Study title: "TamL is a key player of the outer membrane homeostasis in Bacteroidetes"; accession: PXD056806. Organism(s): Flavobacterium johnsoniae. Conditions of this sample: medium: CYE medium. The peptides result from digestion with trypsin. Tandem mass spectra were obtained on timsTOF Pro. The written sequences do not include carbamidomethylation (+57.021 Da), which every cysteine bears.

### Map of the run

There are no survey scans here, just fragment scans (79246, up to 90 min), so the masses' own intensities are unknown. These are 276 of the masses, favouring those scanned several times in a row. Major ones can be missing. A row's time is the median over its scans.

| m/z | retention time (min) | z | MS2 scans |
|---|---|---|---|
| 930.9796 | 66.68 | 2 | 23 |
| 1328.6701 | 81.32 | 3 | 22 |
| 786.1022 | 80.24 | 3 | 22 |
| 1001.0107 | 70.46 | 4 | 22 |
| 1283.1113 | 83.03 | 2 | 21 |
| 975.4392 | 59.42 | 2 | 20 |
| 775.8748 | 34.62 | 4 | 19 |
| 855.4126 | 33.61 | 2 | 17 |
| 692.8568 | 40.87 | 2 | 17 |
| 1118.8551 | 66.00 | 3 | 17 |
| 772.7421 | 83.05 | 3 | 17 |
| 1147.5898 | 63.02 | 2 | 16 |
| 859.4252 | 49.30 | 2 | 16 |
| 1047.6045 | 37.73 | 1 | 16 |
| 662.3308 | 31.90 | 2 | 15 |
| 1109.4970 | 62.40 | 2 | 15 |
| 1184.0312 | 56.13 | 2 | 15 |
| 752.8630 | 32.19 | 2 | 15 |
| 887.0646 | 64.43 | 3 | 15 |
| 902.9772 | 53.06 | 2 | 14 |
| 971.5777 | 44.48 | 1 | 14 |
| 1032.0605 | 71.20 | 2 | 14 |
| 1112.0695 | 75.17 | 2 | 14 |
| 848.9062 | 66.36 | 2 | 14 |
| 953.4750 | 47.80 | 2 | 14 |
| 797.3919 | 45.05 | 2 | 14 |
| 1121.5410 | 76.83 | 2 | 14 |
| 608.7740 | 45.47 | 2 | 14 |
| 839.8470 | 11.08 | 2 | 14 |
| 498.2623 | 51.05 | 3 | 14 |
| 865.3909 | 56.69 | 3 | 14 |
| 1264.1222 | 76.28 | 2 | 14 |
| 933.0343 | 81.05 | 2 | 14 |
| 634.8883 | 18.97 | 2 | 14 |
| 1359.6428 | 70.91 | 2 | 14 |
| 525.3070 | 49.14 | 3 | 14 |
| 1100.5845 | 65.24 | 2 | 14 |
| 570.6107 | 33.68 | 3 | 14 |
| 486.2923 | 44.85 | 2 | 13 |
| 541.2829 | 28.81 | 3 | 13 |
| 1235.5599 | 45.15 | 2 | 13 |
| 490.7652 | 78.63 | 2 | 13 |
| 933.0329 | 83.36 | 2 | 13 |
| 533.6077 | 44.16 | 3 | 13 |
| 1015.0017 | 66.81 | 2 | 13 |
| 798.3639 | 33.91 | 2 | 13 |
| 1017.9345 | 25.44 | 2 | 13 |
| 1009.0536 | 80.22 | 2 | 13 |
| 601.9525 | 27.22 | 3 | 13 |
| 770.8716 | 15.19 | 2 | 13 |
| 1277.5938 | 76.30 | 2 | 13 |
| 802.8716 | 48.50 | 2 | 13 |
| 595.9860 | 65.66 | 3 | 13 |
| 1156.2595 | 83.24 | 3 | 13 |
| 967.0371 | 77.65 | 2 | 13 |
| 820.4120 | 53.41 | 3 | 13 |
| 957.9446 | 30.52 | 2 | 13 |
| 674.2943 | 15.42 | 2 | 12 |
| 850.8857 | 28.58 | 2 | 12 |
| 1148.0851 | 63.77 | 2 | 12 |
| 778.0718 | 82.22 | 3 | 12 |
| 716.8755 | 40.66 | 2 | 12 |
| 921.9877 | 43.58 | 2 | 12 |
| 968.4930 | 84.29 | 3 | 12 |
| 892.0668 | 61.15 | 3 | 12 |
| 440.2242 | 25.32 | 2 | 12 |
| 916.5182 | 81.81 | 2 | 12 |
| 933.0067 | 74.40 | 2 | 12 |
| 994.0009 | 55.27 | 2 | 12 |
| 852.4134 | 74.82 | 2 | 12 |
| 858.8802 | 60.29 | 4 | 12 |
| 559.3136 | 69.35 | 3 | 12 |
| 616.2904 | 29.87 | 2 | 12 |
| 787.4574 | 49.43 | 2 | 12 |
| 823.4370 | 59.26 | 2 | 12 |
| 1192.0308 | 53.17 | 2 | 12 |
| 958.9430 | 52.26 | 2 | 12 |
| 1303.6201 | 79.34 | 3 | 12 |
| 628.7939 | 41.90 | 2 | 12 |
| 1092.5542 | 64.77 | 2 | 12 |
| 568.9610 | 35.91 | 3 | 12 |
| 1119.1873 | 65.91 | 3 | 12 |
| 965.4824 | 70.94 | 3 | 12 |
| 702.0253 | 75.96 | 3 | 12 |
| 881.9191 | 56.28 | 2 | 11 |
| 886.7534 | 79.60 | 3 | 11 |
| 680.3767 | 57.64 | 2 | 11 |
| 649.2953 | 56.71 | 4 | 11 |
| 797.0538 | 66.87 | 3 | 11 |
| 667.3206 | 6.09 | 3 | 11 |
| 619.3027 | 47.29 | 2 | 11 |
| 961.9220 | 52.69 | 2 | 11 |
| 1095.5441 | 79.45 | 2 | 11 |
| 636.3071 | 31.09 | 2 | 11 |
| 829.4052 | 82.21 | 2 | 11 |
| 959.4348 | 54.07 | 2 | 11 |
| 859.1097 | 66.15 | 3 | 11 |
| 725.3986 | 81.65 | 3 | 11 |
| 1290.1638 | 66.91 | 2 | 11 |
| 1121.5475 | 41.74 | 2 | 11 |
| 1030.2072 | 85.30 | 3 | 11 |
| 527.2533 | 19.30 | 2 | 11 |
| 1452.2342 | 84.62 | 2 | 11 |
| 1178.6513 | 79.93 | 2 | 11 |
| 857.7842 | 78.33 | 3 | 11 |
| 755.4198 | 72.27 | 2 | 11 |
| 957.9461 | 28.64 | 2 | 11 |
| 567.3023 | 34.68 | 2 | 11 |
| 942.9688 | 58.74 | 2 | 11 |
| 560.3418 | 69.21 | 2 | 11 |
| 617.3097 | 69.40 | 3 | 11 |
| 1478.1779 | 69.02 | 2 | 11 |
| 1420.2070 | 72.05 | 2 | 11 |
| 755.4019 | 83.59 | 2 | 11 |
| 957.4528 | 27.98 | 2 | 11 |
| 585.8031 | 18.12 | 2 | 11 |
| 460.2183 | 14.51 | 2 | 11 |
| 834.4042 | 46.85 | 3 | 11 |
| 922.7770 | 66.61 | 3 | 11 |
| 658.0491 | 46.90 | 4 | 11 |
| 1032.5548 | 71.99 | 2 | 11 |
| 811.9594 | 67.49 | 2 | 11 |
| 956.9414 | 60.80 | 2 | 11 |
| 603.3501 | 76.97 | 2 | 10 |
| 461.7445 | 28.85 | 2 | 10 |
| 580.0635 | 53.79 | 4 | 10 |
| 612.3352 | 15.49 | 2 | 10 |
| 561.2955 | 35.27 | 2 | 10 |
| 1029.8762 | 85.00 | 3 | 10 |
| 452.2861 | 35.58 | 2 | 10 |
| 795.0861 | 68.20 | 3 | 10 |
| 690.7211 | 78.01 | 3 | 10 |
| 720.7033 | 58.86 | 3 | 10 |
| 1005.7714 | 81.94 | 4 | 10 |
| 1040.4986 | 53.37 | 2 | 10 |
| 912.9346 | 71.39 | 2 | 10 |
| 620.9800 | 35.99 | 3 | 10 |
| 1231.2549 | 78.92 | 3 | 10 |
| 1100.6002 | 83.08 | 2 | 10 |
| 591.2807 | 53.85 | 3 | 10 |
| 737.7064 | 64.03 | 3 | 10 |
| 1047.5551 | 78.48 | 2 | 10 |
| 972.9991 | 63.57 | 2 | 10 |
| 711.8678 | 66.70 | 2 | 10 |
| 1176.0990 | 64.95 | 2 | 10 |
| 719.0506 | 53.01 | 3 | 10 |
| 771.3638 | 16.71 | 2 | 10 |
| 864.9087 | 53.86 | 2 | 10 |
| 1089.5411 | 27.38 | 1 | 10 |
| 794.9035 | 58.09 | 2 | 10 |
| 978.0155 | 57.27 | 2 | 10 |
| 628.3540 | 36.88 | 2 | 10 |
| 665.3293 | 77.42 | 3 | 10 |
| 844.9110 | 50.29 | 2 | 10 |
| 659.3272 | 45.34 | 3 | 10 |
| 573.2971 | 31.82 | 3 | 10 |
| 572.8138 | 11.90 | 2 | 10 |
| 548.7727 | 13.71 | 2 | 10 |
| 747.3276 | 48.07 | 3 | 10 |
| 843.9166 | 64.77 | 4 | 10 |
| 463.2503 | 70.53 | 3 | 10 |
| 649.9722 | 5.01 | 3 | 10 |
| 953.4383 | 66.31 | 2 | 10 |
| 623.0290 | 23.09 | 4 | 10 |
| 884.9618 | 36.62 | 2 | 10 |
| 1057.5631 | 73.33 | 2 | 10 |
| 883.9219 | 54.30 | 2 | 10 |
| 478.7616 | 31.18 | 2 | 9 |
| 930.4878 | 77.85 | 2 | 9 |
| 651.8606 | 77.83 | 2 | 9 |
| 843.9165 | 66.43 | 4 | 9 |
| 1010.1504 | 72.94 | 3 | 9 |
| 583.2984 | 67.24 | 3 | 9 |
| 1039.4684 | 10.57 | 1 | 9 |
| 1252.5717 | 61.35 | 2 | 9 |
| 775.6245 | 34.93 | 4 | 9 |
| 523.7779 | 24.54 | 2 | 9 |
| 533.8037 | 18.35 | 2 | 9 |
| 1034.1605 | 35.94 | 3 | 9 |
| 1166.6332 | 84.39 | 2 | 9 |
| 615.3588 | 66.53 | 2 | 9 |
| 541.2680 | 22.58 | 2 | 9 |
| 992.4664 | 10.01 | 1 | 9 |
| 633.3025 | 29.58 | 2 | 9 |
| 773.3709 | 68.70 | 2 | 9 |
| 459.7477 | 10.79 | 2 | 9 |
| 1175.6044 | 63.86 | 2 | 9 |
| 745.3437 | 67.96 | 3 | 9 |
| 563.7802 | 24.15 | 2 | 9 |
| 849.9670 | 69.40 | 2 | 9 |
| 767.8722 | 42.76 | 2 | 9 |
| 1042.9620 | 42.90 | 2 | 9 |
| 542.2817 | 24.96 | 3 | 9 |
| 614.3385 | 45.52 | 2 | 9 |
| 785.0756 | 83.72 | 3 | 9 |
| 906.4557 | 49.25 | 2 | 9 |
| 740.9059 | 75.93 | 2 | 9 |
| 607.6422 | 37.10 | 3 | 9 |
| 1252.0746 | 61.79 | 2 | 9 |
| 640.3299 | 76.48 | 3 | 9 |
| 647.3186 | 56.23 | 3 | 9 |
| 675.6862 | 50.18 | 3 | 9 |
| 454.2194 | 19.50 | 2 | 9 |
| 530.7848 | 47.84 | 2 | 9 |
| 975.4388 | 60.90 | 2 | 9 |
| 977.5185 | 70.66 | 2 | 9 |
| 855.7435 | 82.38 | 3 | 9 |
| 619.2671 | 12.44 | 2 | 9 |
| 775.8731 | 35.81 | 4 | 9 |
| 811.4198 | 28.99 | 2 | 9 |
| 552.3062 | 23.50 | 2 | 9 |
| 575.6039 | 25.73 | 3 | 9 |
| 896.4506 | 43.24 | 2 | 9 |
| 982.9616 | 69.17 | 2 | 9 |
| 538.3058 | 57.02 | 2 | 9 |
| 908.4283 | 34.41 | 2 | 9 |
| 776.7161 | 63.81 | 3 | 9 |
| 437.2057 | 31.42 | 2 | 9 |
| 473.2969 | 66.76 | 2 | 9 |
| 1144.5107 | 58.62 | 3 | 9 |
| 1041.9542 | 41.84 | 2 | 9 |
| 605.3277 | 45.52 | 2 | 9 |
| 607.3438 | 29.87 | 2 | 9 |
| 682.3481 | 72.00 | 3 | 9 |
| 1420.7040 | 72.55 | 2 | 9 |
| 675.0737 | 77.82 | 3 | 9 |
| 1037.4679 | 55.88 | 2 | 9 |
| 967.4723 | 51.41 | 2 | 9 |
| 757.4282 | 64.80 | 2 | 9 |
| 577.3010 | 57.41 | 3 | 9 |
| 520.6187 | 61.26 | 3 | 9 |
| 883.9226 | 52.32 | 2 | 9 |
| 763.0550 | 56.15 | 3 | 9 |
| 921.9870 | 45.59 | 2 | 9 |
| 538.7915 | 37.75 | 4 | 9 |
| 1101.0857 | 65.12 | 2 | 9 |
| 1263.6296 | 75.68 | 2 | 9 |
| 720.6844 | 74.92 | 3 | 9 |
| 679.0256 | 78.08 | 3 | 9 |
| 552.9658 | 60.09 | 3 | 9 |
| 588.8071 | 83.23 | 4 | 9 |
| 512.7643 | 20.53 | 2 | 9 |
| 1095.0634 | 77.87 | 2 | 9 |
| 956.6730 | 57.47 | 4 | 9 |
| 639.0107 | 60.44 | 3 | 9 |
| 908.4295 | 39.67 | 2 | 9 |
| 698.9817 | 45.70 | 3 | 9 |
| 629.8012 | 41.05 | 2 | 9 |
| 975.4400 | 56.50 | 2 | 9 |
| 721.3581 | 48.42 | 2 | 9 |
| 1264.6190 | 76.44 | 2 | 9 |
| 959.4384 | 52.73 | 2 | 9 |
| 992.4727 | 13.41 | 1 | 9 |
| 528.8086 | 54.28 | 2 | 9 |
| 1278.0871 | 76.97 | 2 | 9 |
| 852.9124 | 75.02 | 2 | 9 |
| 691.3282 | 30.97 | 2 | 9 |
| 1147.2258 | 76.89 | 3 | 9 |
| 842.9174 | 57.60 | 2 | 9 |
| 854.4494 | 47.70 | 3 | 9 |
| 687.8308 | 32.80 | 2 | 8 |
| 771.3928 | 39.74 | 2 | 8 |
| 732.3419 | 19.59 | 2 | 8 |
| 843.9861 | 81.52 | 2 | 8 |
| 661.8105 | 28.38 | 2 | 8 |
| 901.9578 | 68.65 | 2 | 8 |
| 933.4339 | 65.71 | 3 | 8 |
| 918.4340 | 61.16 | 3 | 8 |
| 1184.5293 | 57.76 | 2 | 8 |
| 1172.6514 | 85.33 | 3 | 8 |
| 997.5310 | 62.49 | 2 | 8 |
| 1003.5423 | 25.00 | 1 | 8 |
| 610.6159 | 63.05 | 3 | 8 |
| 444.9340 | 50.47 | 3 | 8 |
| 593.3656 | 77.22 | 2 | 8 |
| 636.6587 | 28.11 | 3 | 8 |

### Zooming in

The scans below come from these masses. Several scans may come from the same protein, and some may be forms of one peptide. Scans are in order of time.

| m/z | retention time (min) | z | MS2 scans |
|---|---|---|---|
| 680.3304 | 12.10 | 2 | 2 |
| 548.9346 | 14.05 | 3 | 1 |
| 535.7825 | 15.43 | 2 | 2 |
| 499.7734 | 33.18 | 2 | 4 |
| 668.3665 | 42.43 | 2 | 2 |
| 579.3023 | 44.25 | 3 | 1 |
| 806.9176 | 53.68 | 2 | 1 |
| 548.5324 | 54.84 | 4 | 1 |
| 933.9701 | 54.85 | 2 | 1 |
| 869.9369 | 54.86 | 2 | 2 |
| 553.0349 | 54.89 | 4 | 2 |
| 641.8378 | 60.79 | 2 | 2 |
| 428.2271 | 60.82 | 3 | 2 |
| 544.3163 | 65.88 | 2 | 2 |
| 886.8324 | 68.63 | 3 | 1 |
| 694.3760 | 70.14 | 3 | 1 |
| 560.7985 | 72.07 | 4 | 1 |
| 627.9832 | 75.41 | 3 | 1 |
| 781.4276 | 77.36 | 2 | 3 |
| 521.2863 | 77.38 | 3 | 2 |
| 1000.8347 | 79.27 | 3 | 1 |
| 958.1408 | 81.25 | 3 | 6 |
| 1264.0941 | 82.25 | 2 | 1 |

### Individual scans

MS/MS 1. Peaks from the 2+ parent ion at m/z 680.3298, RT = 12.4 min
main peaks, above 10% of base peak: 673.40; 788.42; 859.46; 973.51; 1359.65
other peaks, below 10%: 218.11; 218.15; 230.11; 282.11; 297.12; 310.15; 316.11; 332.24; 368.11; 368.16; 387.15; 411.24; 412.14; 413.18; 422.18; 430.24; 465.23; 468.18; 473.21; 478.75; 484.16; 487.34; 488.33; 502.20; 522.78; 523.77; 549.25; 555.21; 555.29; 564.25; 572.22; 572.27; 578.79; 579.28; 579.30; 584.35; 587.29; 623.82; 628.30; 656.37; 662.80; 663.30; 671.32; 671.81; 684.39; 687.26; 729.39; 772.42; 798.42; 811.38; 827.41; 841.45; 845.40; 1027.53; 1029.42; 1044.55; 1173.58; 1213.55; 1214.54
What each peak is:
y2 +AK 218.15
y4 +RI 487.34
y6 +AD 673.40
y7 +D 788.42
y8 +A 859.46
y8^2 430.24
y9 +N 973.51
y10 +A 1044.55
y10^2 522.78
y11 +E 1173.58
y11^2 587.29
b3 +DAE 316.11
b4 +A 387.15
b6 +NA 572.22
b7 +D 687.26
b10 +ADR 1029.42
b12 +IA 1213.55
y5-H2O 584.35
y6-NH3 656.37
y8-H2O 841.45
y9-NH3^2 478.75
y10-NH3 1027.53
y11-NH3^2 578.79
b5-NH3 484.16
b6-NH3 555.21
prec-H2O^2 671.32
prec-NH3^2 671.81
prec 1359.65
y11-NH3^2 isotope 579.30
Candidate peptides: {"DAEANADADRIAK": "confident, 99%"}
From: Chaperone protein DnaK (dnaK, A5FGL1)

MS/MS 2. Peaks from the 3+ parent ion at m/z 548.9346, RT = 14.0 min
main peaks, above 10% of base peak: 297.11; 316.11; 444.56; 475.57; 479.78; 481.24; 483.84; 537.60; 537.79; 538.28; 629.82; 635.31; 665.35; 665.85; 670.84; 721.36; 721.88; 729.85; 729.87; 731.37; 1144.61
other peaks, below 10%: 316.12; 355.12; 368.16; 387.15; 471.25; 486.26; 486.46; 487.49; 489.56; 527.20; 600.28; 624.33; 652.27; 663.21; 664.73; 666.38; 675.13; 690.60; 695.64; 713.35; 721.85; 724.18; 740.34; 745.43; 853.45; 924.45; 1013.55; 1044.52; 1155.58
Against scan 1, this peptide measures about 285.14 Da heavier. Shared peaks include that scan's b3 and b4. Shifted by that mass, divided by the ion's charge: that scan's y8 to 1144.61 (y10 here), y10^2 to 665.35 (y12^2 here), y11^2 to 729.87 (y13^2 here).
What each peak is:
y8^2 479.78
y10 +AD 1144.61
y11^2 +N 629.82
y12^2 +A 665.35
y13^2 +E 729.87
b3 +DAE 316.11
b4 +A 387.15
y4-NH3 486.26
y8-NH3^2 471.25
y13-NH3^2 721.36
y12^2 isotope 665.85
Candidate peptides: {"DAEANADADRIAKER": "probable, 90%"}
From: Chaperone protein DnaK (dnaK, A5FGL1)

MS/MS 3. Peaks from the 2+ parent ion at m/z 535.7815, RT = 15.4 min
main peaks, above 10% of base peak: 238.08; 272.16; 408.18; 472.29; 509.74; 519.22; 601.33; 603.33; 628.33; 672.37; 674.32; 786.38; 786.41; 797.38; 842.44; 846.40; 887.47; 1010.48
What each peak is:
y4 472.29
y5 +E 601.33
y6 +A 672.37
y7 +N 786.41
Candidate peptides: {"ANVNAEVTPR": "probable, 90%"}
From: Acetylornithine deacetylase (SAMN05444388_104152, A0A1M5MGL9)

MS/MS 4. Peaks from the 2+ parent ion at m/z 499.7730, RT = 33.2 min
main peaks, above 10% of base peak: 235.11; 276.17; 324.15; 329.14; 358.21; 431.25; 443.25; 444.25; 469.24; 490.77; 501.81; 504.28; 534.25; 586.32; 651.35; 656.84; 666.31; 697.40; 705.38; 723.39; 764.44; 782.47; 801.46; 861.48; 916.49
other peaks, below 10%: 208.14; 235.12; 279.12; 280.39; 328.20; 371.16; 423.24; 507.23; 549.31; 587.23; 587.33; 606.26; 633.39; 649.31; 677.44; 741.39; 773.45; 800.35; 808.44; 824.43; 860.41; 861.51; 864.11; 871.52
What each peak is:
y2 +TR 276.17
y4 +ID 504.28
y5 +F 651.35
y6 +L 764.44
y7 +P 861.48
y7^2 431.25
b2 +HP 235.12
b6 723.39
b7 +T 824.43
b6-H2O 705.38
prec-H2O^2 490.77
PLF internal 358.21
Candidate peptides: {"HPLFIDTR": "confident, 99%"}
From: Mechanosensitive ion channel (SAMN05444388_10437, A0A1M5M3Q8)

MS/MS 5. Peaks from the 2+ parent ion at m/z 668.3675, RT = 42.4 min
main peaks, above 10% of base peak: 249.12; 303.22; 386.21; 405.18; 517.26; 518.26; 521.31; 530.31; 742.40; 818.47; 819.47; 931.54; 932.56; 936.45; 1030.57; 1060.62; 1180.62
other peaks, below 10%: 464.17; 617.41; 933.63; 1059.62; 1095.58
What each peak is:
y2 +KR 303.22
y7 818.47
y8 +L 931.54
y9 +Q 1059.62
y9^2 530.31
b3 +FEQ 405.18
b4 +L 518.26
y9-H2O^2 521.31
Candidate peptides: {"FEQLSDTLVKR": "probable, 90%"}
From: Chaperone protein DnaK (dnaK, A5FGL1)

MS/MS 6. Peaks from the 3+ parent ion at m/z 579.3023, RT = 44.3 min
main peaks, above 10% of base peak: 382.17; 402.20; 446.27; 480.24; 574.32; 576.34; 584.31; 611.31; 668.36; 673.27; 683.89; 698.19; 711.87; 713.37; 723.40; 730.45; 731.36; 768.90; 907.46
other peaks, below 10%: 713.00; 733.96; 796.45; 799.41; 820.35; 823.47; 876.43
What each peak is:
y12^2 668.36
y13^2 +S 711.87
y8-H2O^2 480.24
Candidate peptides: {"IEASSGLTAEEIEKMK": "possible, 60%"}
From: Chaperone protein DnaK (dnaK, A5FGL1), if the peptide is right

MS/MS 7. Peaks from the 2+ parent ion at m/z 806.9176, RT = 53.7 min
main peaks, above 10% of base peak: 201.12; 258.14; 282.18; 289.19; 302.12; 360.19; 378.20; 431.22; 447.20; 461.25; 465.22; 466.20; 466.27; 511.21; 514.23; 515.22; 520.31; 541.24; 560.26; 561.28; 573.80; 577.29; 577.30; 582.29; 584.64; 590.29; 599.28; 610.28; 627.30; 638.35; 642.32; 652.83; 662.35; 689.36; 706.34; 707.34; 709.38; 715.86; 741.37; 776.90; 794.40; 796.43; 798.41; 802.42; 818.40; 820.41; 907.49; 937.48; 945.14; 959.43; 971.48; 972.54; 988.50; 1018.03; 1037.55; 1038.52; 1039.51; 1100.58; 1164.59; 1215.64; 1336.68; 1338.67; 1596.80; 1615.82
What each peak is:
y7 794.40
y8 +L 907.49
y10 +QE 1164.59
y12 +TA 1336.68
b3 +LYT 378.20
b5 +AQ 577.30
b6 +E 706.34
b12 1338.67
y2-NH3 258.14
y6-H2O 689.36
y9-CH4SO 972.54
y10-H2O^2 573.80
y13-H2O^2 741.37
b3-H2O 360.19
b4-H2O 431.22
prec-NH3^2 798.41
Candidate peptides: {"LYTAQELSAM(ox)TLQK": "confident, 99%"}
From: Chaperone protein DnaK (dnaK, A5FGL1)
Likely interfering peptide: ISVNYTGFAGTSQAAK, 2+, precursor 807.91. Ions: b2 201.12, y3 289.19, y7 662.35, y10 937.48, y11 1038.52

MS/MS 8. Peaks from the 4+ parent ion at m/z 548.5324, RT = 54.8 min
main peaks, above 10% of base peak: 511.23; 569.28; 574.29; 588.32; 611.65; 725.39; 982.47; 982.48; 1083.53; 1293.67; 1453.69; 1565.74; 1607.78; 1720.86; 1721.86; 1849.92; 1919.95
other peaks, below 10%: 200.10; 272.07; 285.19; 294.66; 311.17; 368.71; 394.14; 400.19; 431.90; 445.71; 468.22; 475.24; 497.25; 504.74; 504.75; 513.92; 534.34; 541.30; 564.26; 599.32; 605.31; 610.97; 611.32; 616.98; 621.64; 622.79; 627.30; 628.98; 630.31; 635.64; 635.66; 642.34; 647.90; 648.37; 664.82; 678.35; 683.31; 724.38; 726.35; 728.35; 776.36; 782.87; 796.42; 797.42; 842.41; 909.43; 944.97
What each peak is:
y3 +YHR 475.24
y4 +L 588.32
y4^2 294.66
y5 +H 725.39
y6 +A 796.42
y8 +GE 982.48
y9 +T 1083.53
y11 +PI 1293.67
y11^3 431.90
y12 +C 1453.69
y14-H2O 1607.78
y15-H2O 1720.86
y15-NH3 1721.86
y16-NH3 1849.92
y17-H2O 1919.95
Candidate peptides: {"AT(-h2o)VAQIATCPITGEAHLYHR": "possible, 45%", "ATVAQIAT(-h2o)CPITGEAHLYHR": "possible, 40%"}
From: Large ribosomal subunit protein bL32 (rpmF, A5FM90)

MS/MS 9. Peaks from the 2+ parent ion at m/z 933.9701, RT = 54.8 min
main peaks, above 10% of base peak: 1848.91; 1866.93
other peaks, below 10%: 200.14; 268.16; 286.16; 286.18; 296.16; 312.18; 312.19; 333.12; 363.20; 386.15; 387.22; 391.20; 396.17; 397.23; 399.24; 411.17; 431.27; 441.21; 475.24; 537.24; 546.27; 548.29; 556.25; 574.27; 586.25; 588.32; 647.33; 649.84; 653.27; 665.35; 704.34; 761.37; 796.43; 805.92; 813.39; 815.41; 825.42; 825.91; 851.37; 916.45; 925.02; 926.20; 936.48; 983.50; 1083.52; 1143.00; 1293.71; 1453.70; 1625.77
What each peak is:
y2 +HR 312.18
y3 +Y 475.24
y4 +L 588.32
y6 +AH 796.43
y9 +TGE 1083.52
y11^2 +PI 647.33
y12 +C 1453.70
y14 +AT 1625.77
y14^2 813.39
b5 574.27
b3-NH3 296.16
b5-H2O 556.25
a5 546.27
prec 1866.93
Candidate peptides: {"QIATCPITGEAHLYHR": "probable, 90%"}
From: Large ribosomal subunit protein bL32 (rpmF, A5FM90)

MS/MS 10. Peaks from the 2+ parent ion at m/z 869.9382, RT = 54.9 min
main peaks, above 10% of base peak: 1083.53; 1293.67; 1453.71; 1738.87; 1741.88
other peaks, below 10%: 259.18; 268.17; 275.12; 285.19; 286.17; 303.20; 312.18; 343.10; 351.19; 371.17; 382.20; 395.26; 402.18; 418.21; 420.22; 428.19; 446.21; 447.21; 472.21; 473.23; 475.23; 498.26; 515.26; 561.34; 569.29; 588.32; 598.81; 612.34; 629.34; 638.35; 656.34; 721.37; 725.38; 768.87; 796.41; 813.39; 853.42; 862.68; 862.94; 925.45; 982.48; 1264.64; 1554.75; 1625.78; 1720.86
Compared with scan 9, the neutral mass is about 128.06 Da lighter. Shared peaks include that scan's y2, y3, y4, y9, y12, y14 and y14^2. Shifted by that mass: scan 9's b5 to 446.21 (b4 here).
What each peak is:
y2 +HR 312.18
y3 +Y 475.23
y4 +L 588.32
y5 +H 725.38
y6 +A 796.41
y7 +E 925.45
y8 +G 982.48
y9 +T 1083.53
y10^2 +I 598.81
y11 +P 1293.67
y12 +C 1453.71
y13 +T 1554.75
y14 +A 1625.78
y14^2 813.39
b4 446.21
b6 +PI 656.34
b12 1264.64
y13-H2O^2 768.87
b3-H2O 268.17
b4-H2O 428.19
b6-H2O 638.35
a4 418.21
prec 1738.87
CPI internal 371.17
PITGEA internal 569.29
Candidate peptides: {"IATCPITGEAHLYHR": "confident, 99%"}
From: Large ribosomal subunit protein bL32 (rpmF, A5FM90)

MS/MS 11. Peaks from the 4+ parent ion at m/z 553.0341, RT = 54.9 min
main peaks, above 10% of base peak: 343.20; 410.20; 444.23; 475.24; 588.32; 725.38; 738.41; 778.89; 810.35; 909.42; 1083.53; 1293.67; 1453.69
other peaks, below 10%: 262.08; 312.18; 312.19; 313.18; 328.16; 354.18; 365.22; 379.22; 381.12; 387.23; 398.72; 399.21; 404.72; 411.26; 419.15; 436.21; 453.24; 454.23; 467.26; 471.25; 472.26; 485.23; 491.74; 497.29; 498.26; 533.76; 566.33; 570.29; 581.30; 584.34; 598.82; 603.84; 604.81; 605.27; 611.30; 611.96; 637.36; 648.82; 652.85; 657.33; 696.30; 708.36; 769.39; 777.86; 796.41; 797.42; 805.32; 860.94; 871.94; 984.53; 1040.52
Compared with scan 9, this peptide measures about 342.18 Da heavier. Recurring here: that scan's y2, y3, y4, y9 and y12.
What each peak is:
y2 +HR 312.18
y3 +Y 475.24
y4 +L 588.32
y5 +H 725.38
y6 +A 796.41
y6^2 398.72
y8^2 +GE 491.74
y8^3 328.16
y9 +T 1083.53
y10^2 +I 598.82
y11 +P 1293.67
y12 +C 1453.69
y12^3 485.23
y13^2 +T 777.86
b4 343.20
b5 +Q 471.25
b6 +I 584.34
y5-NH3 708.36
y9-NH3^2 533.76
y15-H2O^2 860.94
b5-H2O 453.24
b5-NH3 454.23
b6-H2O 566.33
b7-H2O 637.36
b8-H2O 738.41
TC internal 262.08
PIT internal 312.19
Candidate peptides: {"ATVAQIATCPITGEAHLYHR": "confident, 99%"}
From: Large ribosomal subunit protein bL32 (rpmF, A5FM90)

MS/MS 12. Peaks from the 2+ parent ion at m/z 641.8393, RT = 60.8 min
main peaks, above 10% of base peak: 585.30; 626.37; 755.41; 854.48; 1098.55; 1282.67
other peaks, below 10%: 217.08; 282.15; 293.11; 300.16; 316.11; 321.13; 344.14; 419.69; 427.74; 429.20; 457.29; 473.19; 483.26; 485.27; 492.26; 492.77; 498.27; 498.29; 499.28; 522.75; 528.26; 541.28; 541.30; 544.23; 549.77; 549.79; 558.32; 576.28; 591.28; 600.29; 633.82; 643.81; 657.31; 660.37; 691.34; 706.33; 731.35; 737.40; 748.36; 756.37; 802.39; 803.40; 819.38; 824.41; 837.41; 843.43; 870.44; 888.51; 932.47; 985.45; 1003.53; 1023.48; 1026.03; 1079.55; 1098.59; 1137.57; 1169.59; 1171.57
What each peak is:
y4 498.27
y5 +K 626.37
y6 +E 755.41
y7 +V 854.48
y7^2 427.74
y8^2 +E 492.26
y9 +D 1098.55
y9^2 549.77
y10 +A 1169.59
y10^2 585.30
b3 +IAD 300.16
b4 +E 429.20
b5 +V 528.26
b6 +E 657.31
b8 +KF 932.47
b9 +F 1079.55
y6-H2O 737.40
y8-H2O^2 483.26
y10-H2O^2 576.28
b3-H2O 282.15
prec 1282.67
Candidate peptides: {"IADEVEKFFGK": "confident, 99%"}
From: Chaperone protein DnaK (dnaK, A5FGL1)

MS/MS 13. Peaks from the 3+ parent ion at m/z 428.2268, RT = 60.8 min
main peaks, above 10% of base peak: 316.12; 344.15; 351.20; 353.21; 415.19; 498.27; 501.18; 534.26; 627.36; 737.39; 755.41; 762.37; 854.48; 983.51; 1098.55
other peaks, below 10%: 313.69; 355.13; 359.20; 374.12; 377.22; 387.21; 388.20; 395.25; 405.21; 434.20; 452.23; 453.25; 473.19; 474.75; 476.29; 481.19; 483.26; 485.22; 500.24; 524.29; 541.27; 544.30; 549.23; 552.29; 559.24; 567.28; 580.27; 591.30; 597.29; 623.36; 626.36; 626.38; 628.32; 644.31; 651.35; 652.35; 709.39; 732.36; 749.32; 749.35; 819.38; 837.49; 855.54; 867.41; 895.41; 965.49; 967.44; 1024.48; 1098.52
The same neutral mass as scan 12, in a different charge state and at about the same time. The peaks in common include scan 12's y4, y5, y6, y7 and y9.
What each peak is:
y3 +FGK 351.20
y4 +F 498.27
y5 +K 626.36
y5^2 313.69
y6 +E 755.41
y7 +V 854.48
y8 +E 983.51
y9 +D 1098.55
y6-H2O 737.39
y8-H2O 965.49
y8-H2O^2 483.26
y9-NH3^2 541.27
EKF internal 405.21
DEVE internal 473.19
Candidate peptides: {"IADEVEKFFGK": "confident, 99%"}
From: Chaperone protein DnaK (dnaK, A5FGL1)

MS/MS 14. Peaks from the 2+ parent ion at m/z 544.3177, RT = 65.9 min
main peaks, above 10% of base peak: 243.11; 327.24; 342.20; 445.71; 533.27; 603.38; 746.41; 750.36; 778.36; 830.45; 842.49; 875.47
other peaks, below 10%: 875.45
What each peak is:
y6 746.41
y7 +E 875.47
b3 +VIE 342.20
Candidate peptides: {"VIEQVSTRR": "probable, 85%"}
From: non-specific serine/threonine protein kinase (SAMN05444388_11859, A0A1M5VMB7)

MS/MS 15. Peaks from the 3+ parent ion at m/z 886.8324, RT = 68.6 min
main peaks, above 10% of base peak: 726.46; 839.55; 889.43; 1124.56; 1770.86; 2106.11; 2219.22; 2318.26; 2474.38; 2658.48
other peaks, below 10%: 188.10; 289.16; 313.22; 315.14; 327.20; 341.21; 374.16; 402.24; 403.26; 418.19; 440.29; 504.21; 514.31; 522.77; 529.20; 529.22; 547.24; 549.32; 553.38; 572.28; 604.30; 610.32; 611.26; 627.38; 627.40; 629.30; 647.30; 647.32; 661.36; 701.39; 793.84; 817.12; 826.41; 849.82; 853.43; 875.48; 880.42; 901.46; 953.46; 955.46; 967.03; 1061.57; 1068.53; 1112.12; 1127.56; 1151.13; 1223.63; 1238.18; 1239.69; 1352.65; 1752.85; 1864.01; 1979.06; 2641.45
What each peak is:
y4 514.31
y5 +L 627.40
y6 +V 726.46
y7 +I 839.55
y16 1864.01
y18 +QN 2106.11
y19 +I 2219.22
y20 +V 2318.26
y22 +GV 2474.38
b4 341.21
b5 +V 440.29
b6 +I 553.38
b13^2 701.39
b18^2 967.03
y11-H2O 1239.69
y20-NH3^2 1151.13
b17-H2O^2 901.46
a4 313.22
prec 2658.48
Candidate peptides: {"IAGVVIQNYSDKLSETTIVLPNKR": "probable, 90%"}
From: PD-(D/E)XK endonuclease-like domain-containing protein (Fjoh_0696, A5FM38)

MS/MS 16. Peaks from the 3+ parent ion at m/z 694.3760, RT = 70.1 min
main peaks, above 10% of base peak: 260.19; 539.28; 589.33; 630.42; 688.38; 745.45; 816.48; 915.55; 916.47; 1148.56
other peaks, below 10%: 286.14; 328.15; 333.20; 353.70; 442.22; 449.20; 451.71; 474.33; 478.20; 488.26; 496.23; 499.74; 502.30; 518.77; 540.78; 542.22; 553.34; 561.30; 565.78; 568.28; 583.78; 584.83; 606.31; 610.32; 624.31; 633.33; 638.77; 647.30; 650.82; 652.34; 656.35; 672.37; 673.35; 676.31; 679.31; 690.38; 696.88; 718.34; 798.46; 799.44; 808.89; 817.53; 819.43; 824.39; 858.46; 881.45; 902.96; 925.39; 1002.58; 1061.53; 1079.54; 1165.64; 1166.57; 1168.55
What each peak is:
y2 +LK 260.19
y4 +TL 474.33
y6 +GV 630.42
y7 +D 745.45
y8 +A 816.48
y9 +V 915.55
y10 +S 1002.58
y11 +Y 1165.64
b4 502.30
b5 +S 589.33
b6 +T 690.38
b8 +PE 916.47
b9 +Y 1079.54
b10 +S 1166.57
b10^2 583.78
b11^2 +V 633.33
y8-H2O 798.46
y8-NH3 799.44
b6-H2O 672.37
b6-NH3 673.35
b9-H2O 1061.53
b10-H2O 1148.56
b11-H2O^2 624.31
b17-NH3^2 902.96
prec-H2O^3 688.38
STP internal 286.14
TPE internal 328.15
PEYSVA internal 647.30
Candidate peptides: {"KLPYSTPEYSVADGVTLLK": "confident, 99%"}
From: UDP-N-acetylmuramate: L-alanyl-gamma-D-glutamyl-meso-diaminopimelate ligase (SAMN05444388_103405, A0A1M5LBA5)

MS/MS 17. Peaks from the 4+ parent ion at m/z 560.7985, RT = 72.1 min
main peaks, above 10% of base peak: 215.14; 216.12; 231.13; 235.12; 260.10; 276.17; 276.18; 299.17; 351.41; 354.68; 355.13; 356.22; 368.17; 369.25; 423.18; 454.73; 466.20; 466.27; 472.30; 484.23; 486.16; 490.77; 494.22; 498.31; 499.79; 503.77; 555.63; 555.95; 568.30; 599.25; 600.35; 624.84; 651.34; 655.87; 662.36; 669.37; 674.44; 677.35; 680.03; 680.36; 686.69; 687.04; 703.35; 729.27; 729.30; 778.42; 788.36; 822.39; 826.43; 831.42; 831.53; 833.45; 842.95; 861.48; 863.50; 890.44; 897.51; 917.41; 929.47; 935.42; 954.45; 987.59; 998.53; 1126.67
Relative to scan 4, the neutral mass is about 1241.63 Da heavier. Recurring here: scan 4's y2, y5 and y7.
What each peak is:
y2 +TR 276.17
y5 +FID 651.34
y7 +PL 861.48
y8 +H 998.53
y11^2 +IAK 655.87
y8-H2O^2 490.77
Candidate peptides: {"ALEIMQDEIAKHPLFIDTR": "probable, 90%"}
From: Mechanosensitive ion channel (SAMN05444388_10437, A0A1M5M3Q8)

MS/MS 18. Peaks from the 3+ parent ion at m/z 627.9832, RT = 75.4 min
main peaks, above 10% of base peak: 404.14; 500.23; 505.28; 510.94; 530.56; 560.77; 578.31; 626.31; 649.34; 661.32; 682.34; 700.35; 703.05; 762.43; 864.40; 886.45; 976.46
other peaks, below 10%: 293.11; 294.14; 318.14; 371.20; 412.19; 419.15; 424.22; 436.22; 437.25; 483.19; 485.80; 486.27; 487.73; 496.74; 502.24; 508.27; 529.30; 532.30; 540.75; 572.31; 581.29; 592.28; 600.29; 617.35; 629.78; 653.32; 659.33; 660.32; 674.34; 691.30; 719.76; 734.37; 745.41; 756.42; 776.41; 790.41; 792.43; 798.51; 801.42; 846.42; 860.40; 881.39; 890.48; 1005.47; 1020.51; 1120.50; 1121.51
What each peak is:
y5 578.31
y6 +A 649.34
y7 +I 762.43
y8 +Q 890.48
b3 +QLE 371.20
b4 +E 500.23
b6 +VT 700.35
b9 +YEQ 1120.50
y7-NH3 745.41
b5-H2O 581.29
b6-H2O 682.34
Candidate peptides: {"QLEEVTYEQIAAAFNR": "probable, 90%"}
From: UDP-N-acetylmuramate: L-alanyl-gamma-D-glutamyl-meso-diaminopimelate ligase (SAMN05444388_103405, A0A1M5LBA5)

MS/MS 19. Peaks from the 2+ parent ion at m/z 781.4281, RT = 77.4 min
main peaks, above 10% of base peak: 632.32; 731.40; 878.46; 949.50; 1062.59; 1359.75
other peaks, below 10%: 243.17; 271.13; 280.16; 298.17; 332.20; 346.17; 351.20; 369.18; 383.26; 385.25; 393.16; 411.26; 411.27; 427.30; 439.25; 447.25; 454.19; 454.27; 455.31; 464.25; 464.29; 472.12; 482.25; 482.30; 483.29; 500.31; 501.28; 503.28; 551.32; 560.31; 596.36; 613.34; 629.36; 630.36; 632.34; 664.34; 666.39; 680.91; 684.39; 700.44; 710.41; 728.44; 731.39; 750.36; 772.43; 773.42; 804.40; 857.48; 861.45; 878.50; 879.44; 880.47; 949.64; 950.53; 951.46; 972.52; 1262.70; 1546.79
What each peak is:
y5 503.28
y6 +E 632.32
y7 +V 731.39
y8 +F 878.46
y9 +A 949.50
y10 +I 1062.59
y12 +SI 1262.70
y13 +P 1359.75
b7 684.39
y2-NH3 243.17
b4-H2O 369.18
b5-H2O 482.25
b7-H2O 666.39
prec-H2O^2 772.43
IAF internal 332.20
PSII internal 411.26
PSIIA internal 482.30
Candidate peptides: {"TTPSIIAFVEGGEIK": "confident, 99%"}
From: Chaperone protein DnaK (dnaK, A5FGL1)

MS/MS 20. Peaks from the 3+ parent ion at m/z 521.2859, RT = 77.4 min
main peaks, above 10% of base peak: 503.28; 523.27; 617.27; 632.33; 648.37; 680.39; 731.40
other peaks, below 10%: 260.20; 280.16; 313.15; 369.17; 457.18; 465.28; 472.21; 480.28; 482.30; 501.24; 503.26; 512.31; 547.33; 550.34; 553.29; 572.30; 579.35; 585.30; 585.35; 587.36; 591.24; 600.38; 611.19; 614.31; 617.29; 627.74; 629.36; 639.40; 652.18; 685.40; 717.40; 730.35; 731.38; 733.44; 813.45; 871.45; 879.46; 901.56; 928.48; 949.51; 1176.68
Same neutral mass as scan 19, at another charge and at about the same time. The peaks in common include scan 19's y5, y6, y7 and y9.
What each peak is:
y2 +IK 260.20
y5 +GGE 503.28
y6 +E 632.33
y7 +V 731.40
y9 +AF 949.51
y13^2 680.39
y6-H2O 614.31
b4-H2O 369.17
b8-H2O 813.45
PSIIA internal 482.30
Candidate peptides: {"TTPSIIAFVEGGEIK": "probable, 90%"}
From: Chaperone protein DnaK (dnaK, A5FGL1)

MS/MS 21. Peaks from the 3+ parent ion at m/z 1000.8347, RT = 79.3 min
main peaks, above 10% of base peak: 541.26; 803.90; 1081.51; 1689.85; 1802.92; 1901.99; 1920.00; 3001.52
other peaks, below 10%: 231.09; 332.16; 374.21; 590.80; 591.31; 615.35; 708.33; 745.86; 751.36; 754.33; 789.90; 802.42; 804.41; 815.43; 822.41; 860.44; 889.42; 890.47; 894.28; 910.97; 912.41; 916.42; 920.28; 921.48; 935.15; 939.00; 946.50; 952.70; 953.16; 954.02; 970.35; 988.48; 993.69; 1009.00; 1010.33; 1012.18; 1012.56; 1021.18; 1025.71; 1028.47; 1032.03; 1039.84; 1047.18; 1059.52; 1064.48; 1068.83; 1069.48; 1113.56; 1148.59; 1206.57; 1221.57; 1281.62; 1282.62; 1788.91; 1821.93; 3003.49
What each peak is:
y3 +AQR 374.21
y9 1081.51
y9^2 541.26
y10^2 +V 590.80
y11 +T 1281.62
b15^2 803.90
b16^2 +I 860.44
b17^2 +T 910.97
b18 +V 1920.00
y9-NH3 1064.48
b9-H2O 988.48
b14-NH3^2 745.86
b17-H2O 1802.92
b18-H2O 1901.99
PAY internal 332.16
y11 isotope 1282.62
Candidate peptides: {"KTAEDYLGQTVTEAVITVPAYFNDAQR": "possible, 60%"}
From: Chaperone protein DnaK (dnaK, A5FGL1), if the peptide is right

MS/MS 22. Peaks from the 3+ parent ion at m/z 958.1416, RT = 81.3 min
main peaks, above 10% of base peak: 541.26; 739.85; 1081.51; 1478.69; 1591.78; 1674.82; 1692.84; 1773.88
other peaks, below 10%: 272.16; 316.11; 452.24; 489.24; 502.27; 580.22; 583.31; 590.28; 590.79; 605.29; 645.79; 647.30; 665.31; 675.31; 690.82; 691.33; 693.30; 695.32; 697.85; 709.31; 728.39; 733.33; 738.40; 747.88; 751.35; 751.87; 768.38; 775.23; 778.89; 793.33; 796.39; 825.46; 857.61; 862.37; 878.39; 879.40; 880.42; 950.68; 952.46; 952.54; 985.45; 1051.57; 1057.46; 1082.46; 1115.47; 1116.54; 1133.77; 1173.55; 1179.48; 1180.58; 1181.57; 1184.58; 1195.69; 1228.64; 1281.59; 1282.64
What each peak is:
y4 489.24
y9 1081.51
y9^2 541.26
y10 +V 1180.58
y10^2 590.79
y12^2 +IT 697.85
y22^2 1228.64
b5 580.22
b6 +L 693.30
b8 +GQ 878.39
b14 1478.69
b15 +I 1591.78
b16 +T 1692.84
y6-NH3 733.33
y13-H2O^2 738.40
b6-H2O 675.31
b16-H2O 1674.82
b17-H2O 1773.88
prec-NH3^3 952.46
Candidate peptides: {"TAEDYLGQTVTEAVITVPAYFNDAQR": "probable, 90%"}
From: Chaperone protein DnaK (dnaK, A5FGL1)

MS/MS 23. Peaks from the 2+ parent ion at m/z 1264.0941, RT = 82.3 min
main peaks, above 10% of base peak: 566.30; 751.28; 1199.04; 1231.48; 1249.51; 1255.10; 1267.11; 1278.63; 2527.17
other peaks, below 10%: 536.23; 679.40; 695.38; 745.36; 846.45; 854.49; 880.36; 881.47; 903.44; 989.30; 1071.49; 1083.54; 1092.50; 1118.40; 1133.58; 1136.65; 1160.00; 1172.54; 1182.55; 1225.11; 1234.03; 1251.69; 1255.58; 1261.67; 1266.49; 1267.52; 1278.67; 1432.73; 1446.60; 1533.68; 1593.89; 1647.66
What each peak is:
y7 751.28
y12 1249.51
b8 881.47
b13 1278.67
b15 +PG 1432.73
y12-H2O 1231.48
prec-H2O^2 1255.10
prec-NH3^2 1255.58
prec 2527.17
Candidate peptides: {"SVSLFSFLGGSPVPGGTWSDDDGSR": "possible, 60%"}
From: Ig-like domain-containing protein (Fjoh_2273, A5FHL5), if the peptide is right

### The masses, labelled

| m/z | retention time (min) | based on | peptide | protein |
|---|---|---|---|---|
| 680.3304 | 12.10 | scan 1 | DAEANADADRIAK | dnaK |
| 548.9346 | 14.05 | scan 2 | DAEANADADRIAKER | dnaK |
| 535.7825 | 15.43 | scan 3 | ANVNAEVTPR | Acetylornithine deacetylase (A0A1M5MGL9) |
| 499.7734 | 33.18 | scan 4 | HPLFIDTR | Mechanosensitive ion channel (A0A1M5M3Q8) |
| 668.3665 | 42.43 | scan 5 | FEQLSDTLVKR | dnaK |
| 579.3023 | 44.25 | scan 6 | IEASSGLTAEEIEKMK (uncertain) | dnaK, if the peptide is right |
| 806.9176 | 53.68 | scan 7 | LYTAQELSAM(ox)TLQK | dnaK |
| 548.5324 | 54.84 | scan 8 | AT(-h2o)VAQIATCPITGEAHLYHR (site uncertain) | rpmF |
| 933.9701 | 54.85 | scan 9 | QIATCPITGEAHLYHR | rpmF |
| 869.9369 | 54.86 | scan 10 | IATCPITGEAHLYHR | rpmF |
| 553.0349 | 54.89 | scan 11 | ATVAQIATCPITGEAHLYHR | rpmF |
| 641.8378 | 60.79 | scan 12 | IADEVEKFFGK | dnaK |
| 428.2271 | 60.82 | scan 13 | IADEVEKFFGK | dnaK |
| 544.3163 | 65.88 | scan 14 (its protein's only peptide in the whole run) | VIEQVSTRR | non-specific serine/threonine protein kinase (A0A1M5VMB7) (rests on one peptide) |
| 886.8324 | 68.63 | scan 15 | IAGVVIQNYSDKLSETTIVLPNKR | PD-(D/E)XK endonuclease-like domain-containing protein (A5FM38) |
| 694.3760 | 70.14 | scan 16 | KLPYSTPEYSVADGVTLLK | UDP-N-acetylmuramate: L-alanyl-gamma-D-glutamyl-meso-diaminopimelate ligase (A0A1M5LBA5) |
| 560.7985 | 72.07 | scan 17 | ALEIMQDEIAKHPLFIDTR | Mechanosensitive ion channel (A0A1M5M3Q8) |
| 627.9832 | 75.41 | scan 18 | QLEEVTYEQIAAAFNR | UDP-N-acetylmuramate: L-alanyl-gamma-D-glutamyl-meso-diaminopimelate ligase (A0A1M5LBA5) |
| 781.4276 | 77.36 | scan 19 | TTPSIIAFVEGGEIK | dnaK |
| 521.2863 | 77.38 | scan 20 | TTPSIIAFVEGGEIK | dnaK |
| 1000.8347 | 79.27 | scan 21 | KTAEDYLGQTVTEAVITVPAYFNDAQR (uncertain) | dnaK, if the peptide is right |
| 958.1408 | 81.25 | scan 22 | TAEDYLGQTVTEAVITVPAYFNDAQR | dnaK |
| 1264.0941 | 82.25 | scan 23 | SVSLFSFLGGSPVPGGTWSDDDGSR (uncertain) | Ig-like domain-containing protein (A5FHL5), if the peptide is right |

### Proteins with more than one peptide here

- Scans 1, 2, 5, 7, 12, 13, 19, 20 and 22: 7 peptides of Chaperone protein DnaK (dnaK, A5FGL1). These scans cover residues 35-49, 107-120, 124-149, 299-309, 343-353 and 512-526 of its 627 residues. Scans 6 and 21 may belong here too.
- Scans 4 and 17: 2 peptides of Mechanosensitive ion channel (SAMN05444388_10437, A0A1M5M3Q8). These scans cover residues 189-207 of its 278 residues.
- Scans 8, 9, 10 and 11: 3 peptides of Large ribosomal subunit protein bL32 (rpmF, A5FM90). These scans cover residues 22-41 of its 64 residues.
- Scans 16 and 18: 2 peptides of UDP-N-acetylmuramate: L-alanyl-gamma-D-glutamyl-meso-diaminopimelate ligase (SAMN05444388_103405, A0A1M5LBA5). These scans cover residues 240-258 and 389-404 of its 451 residues.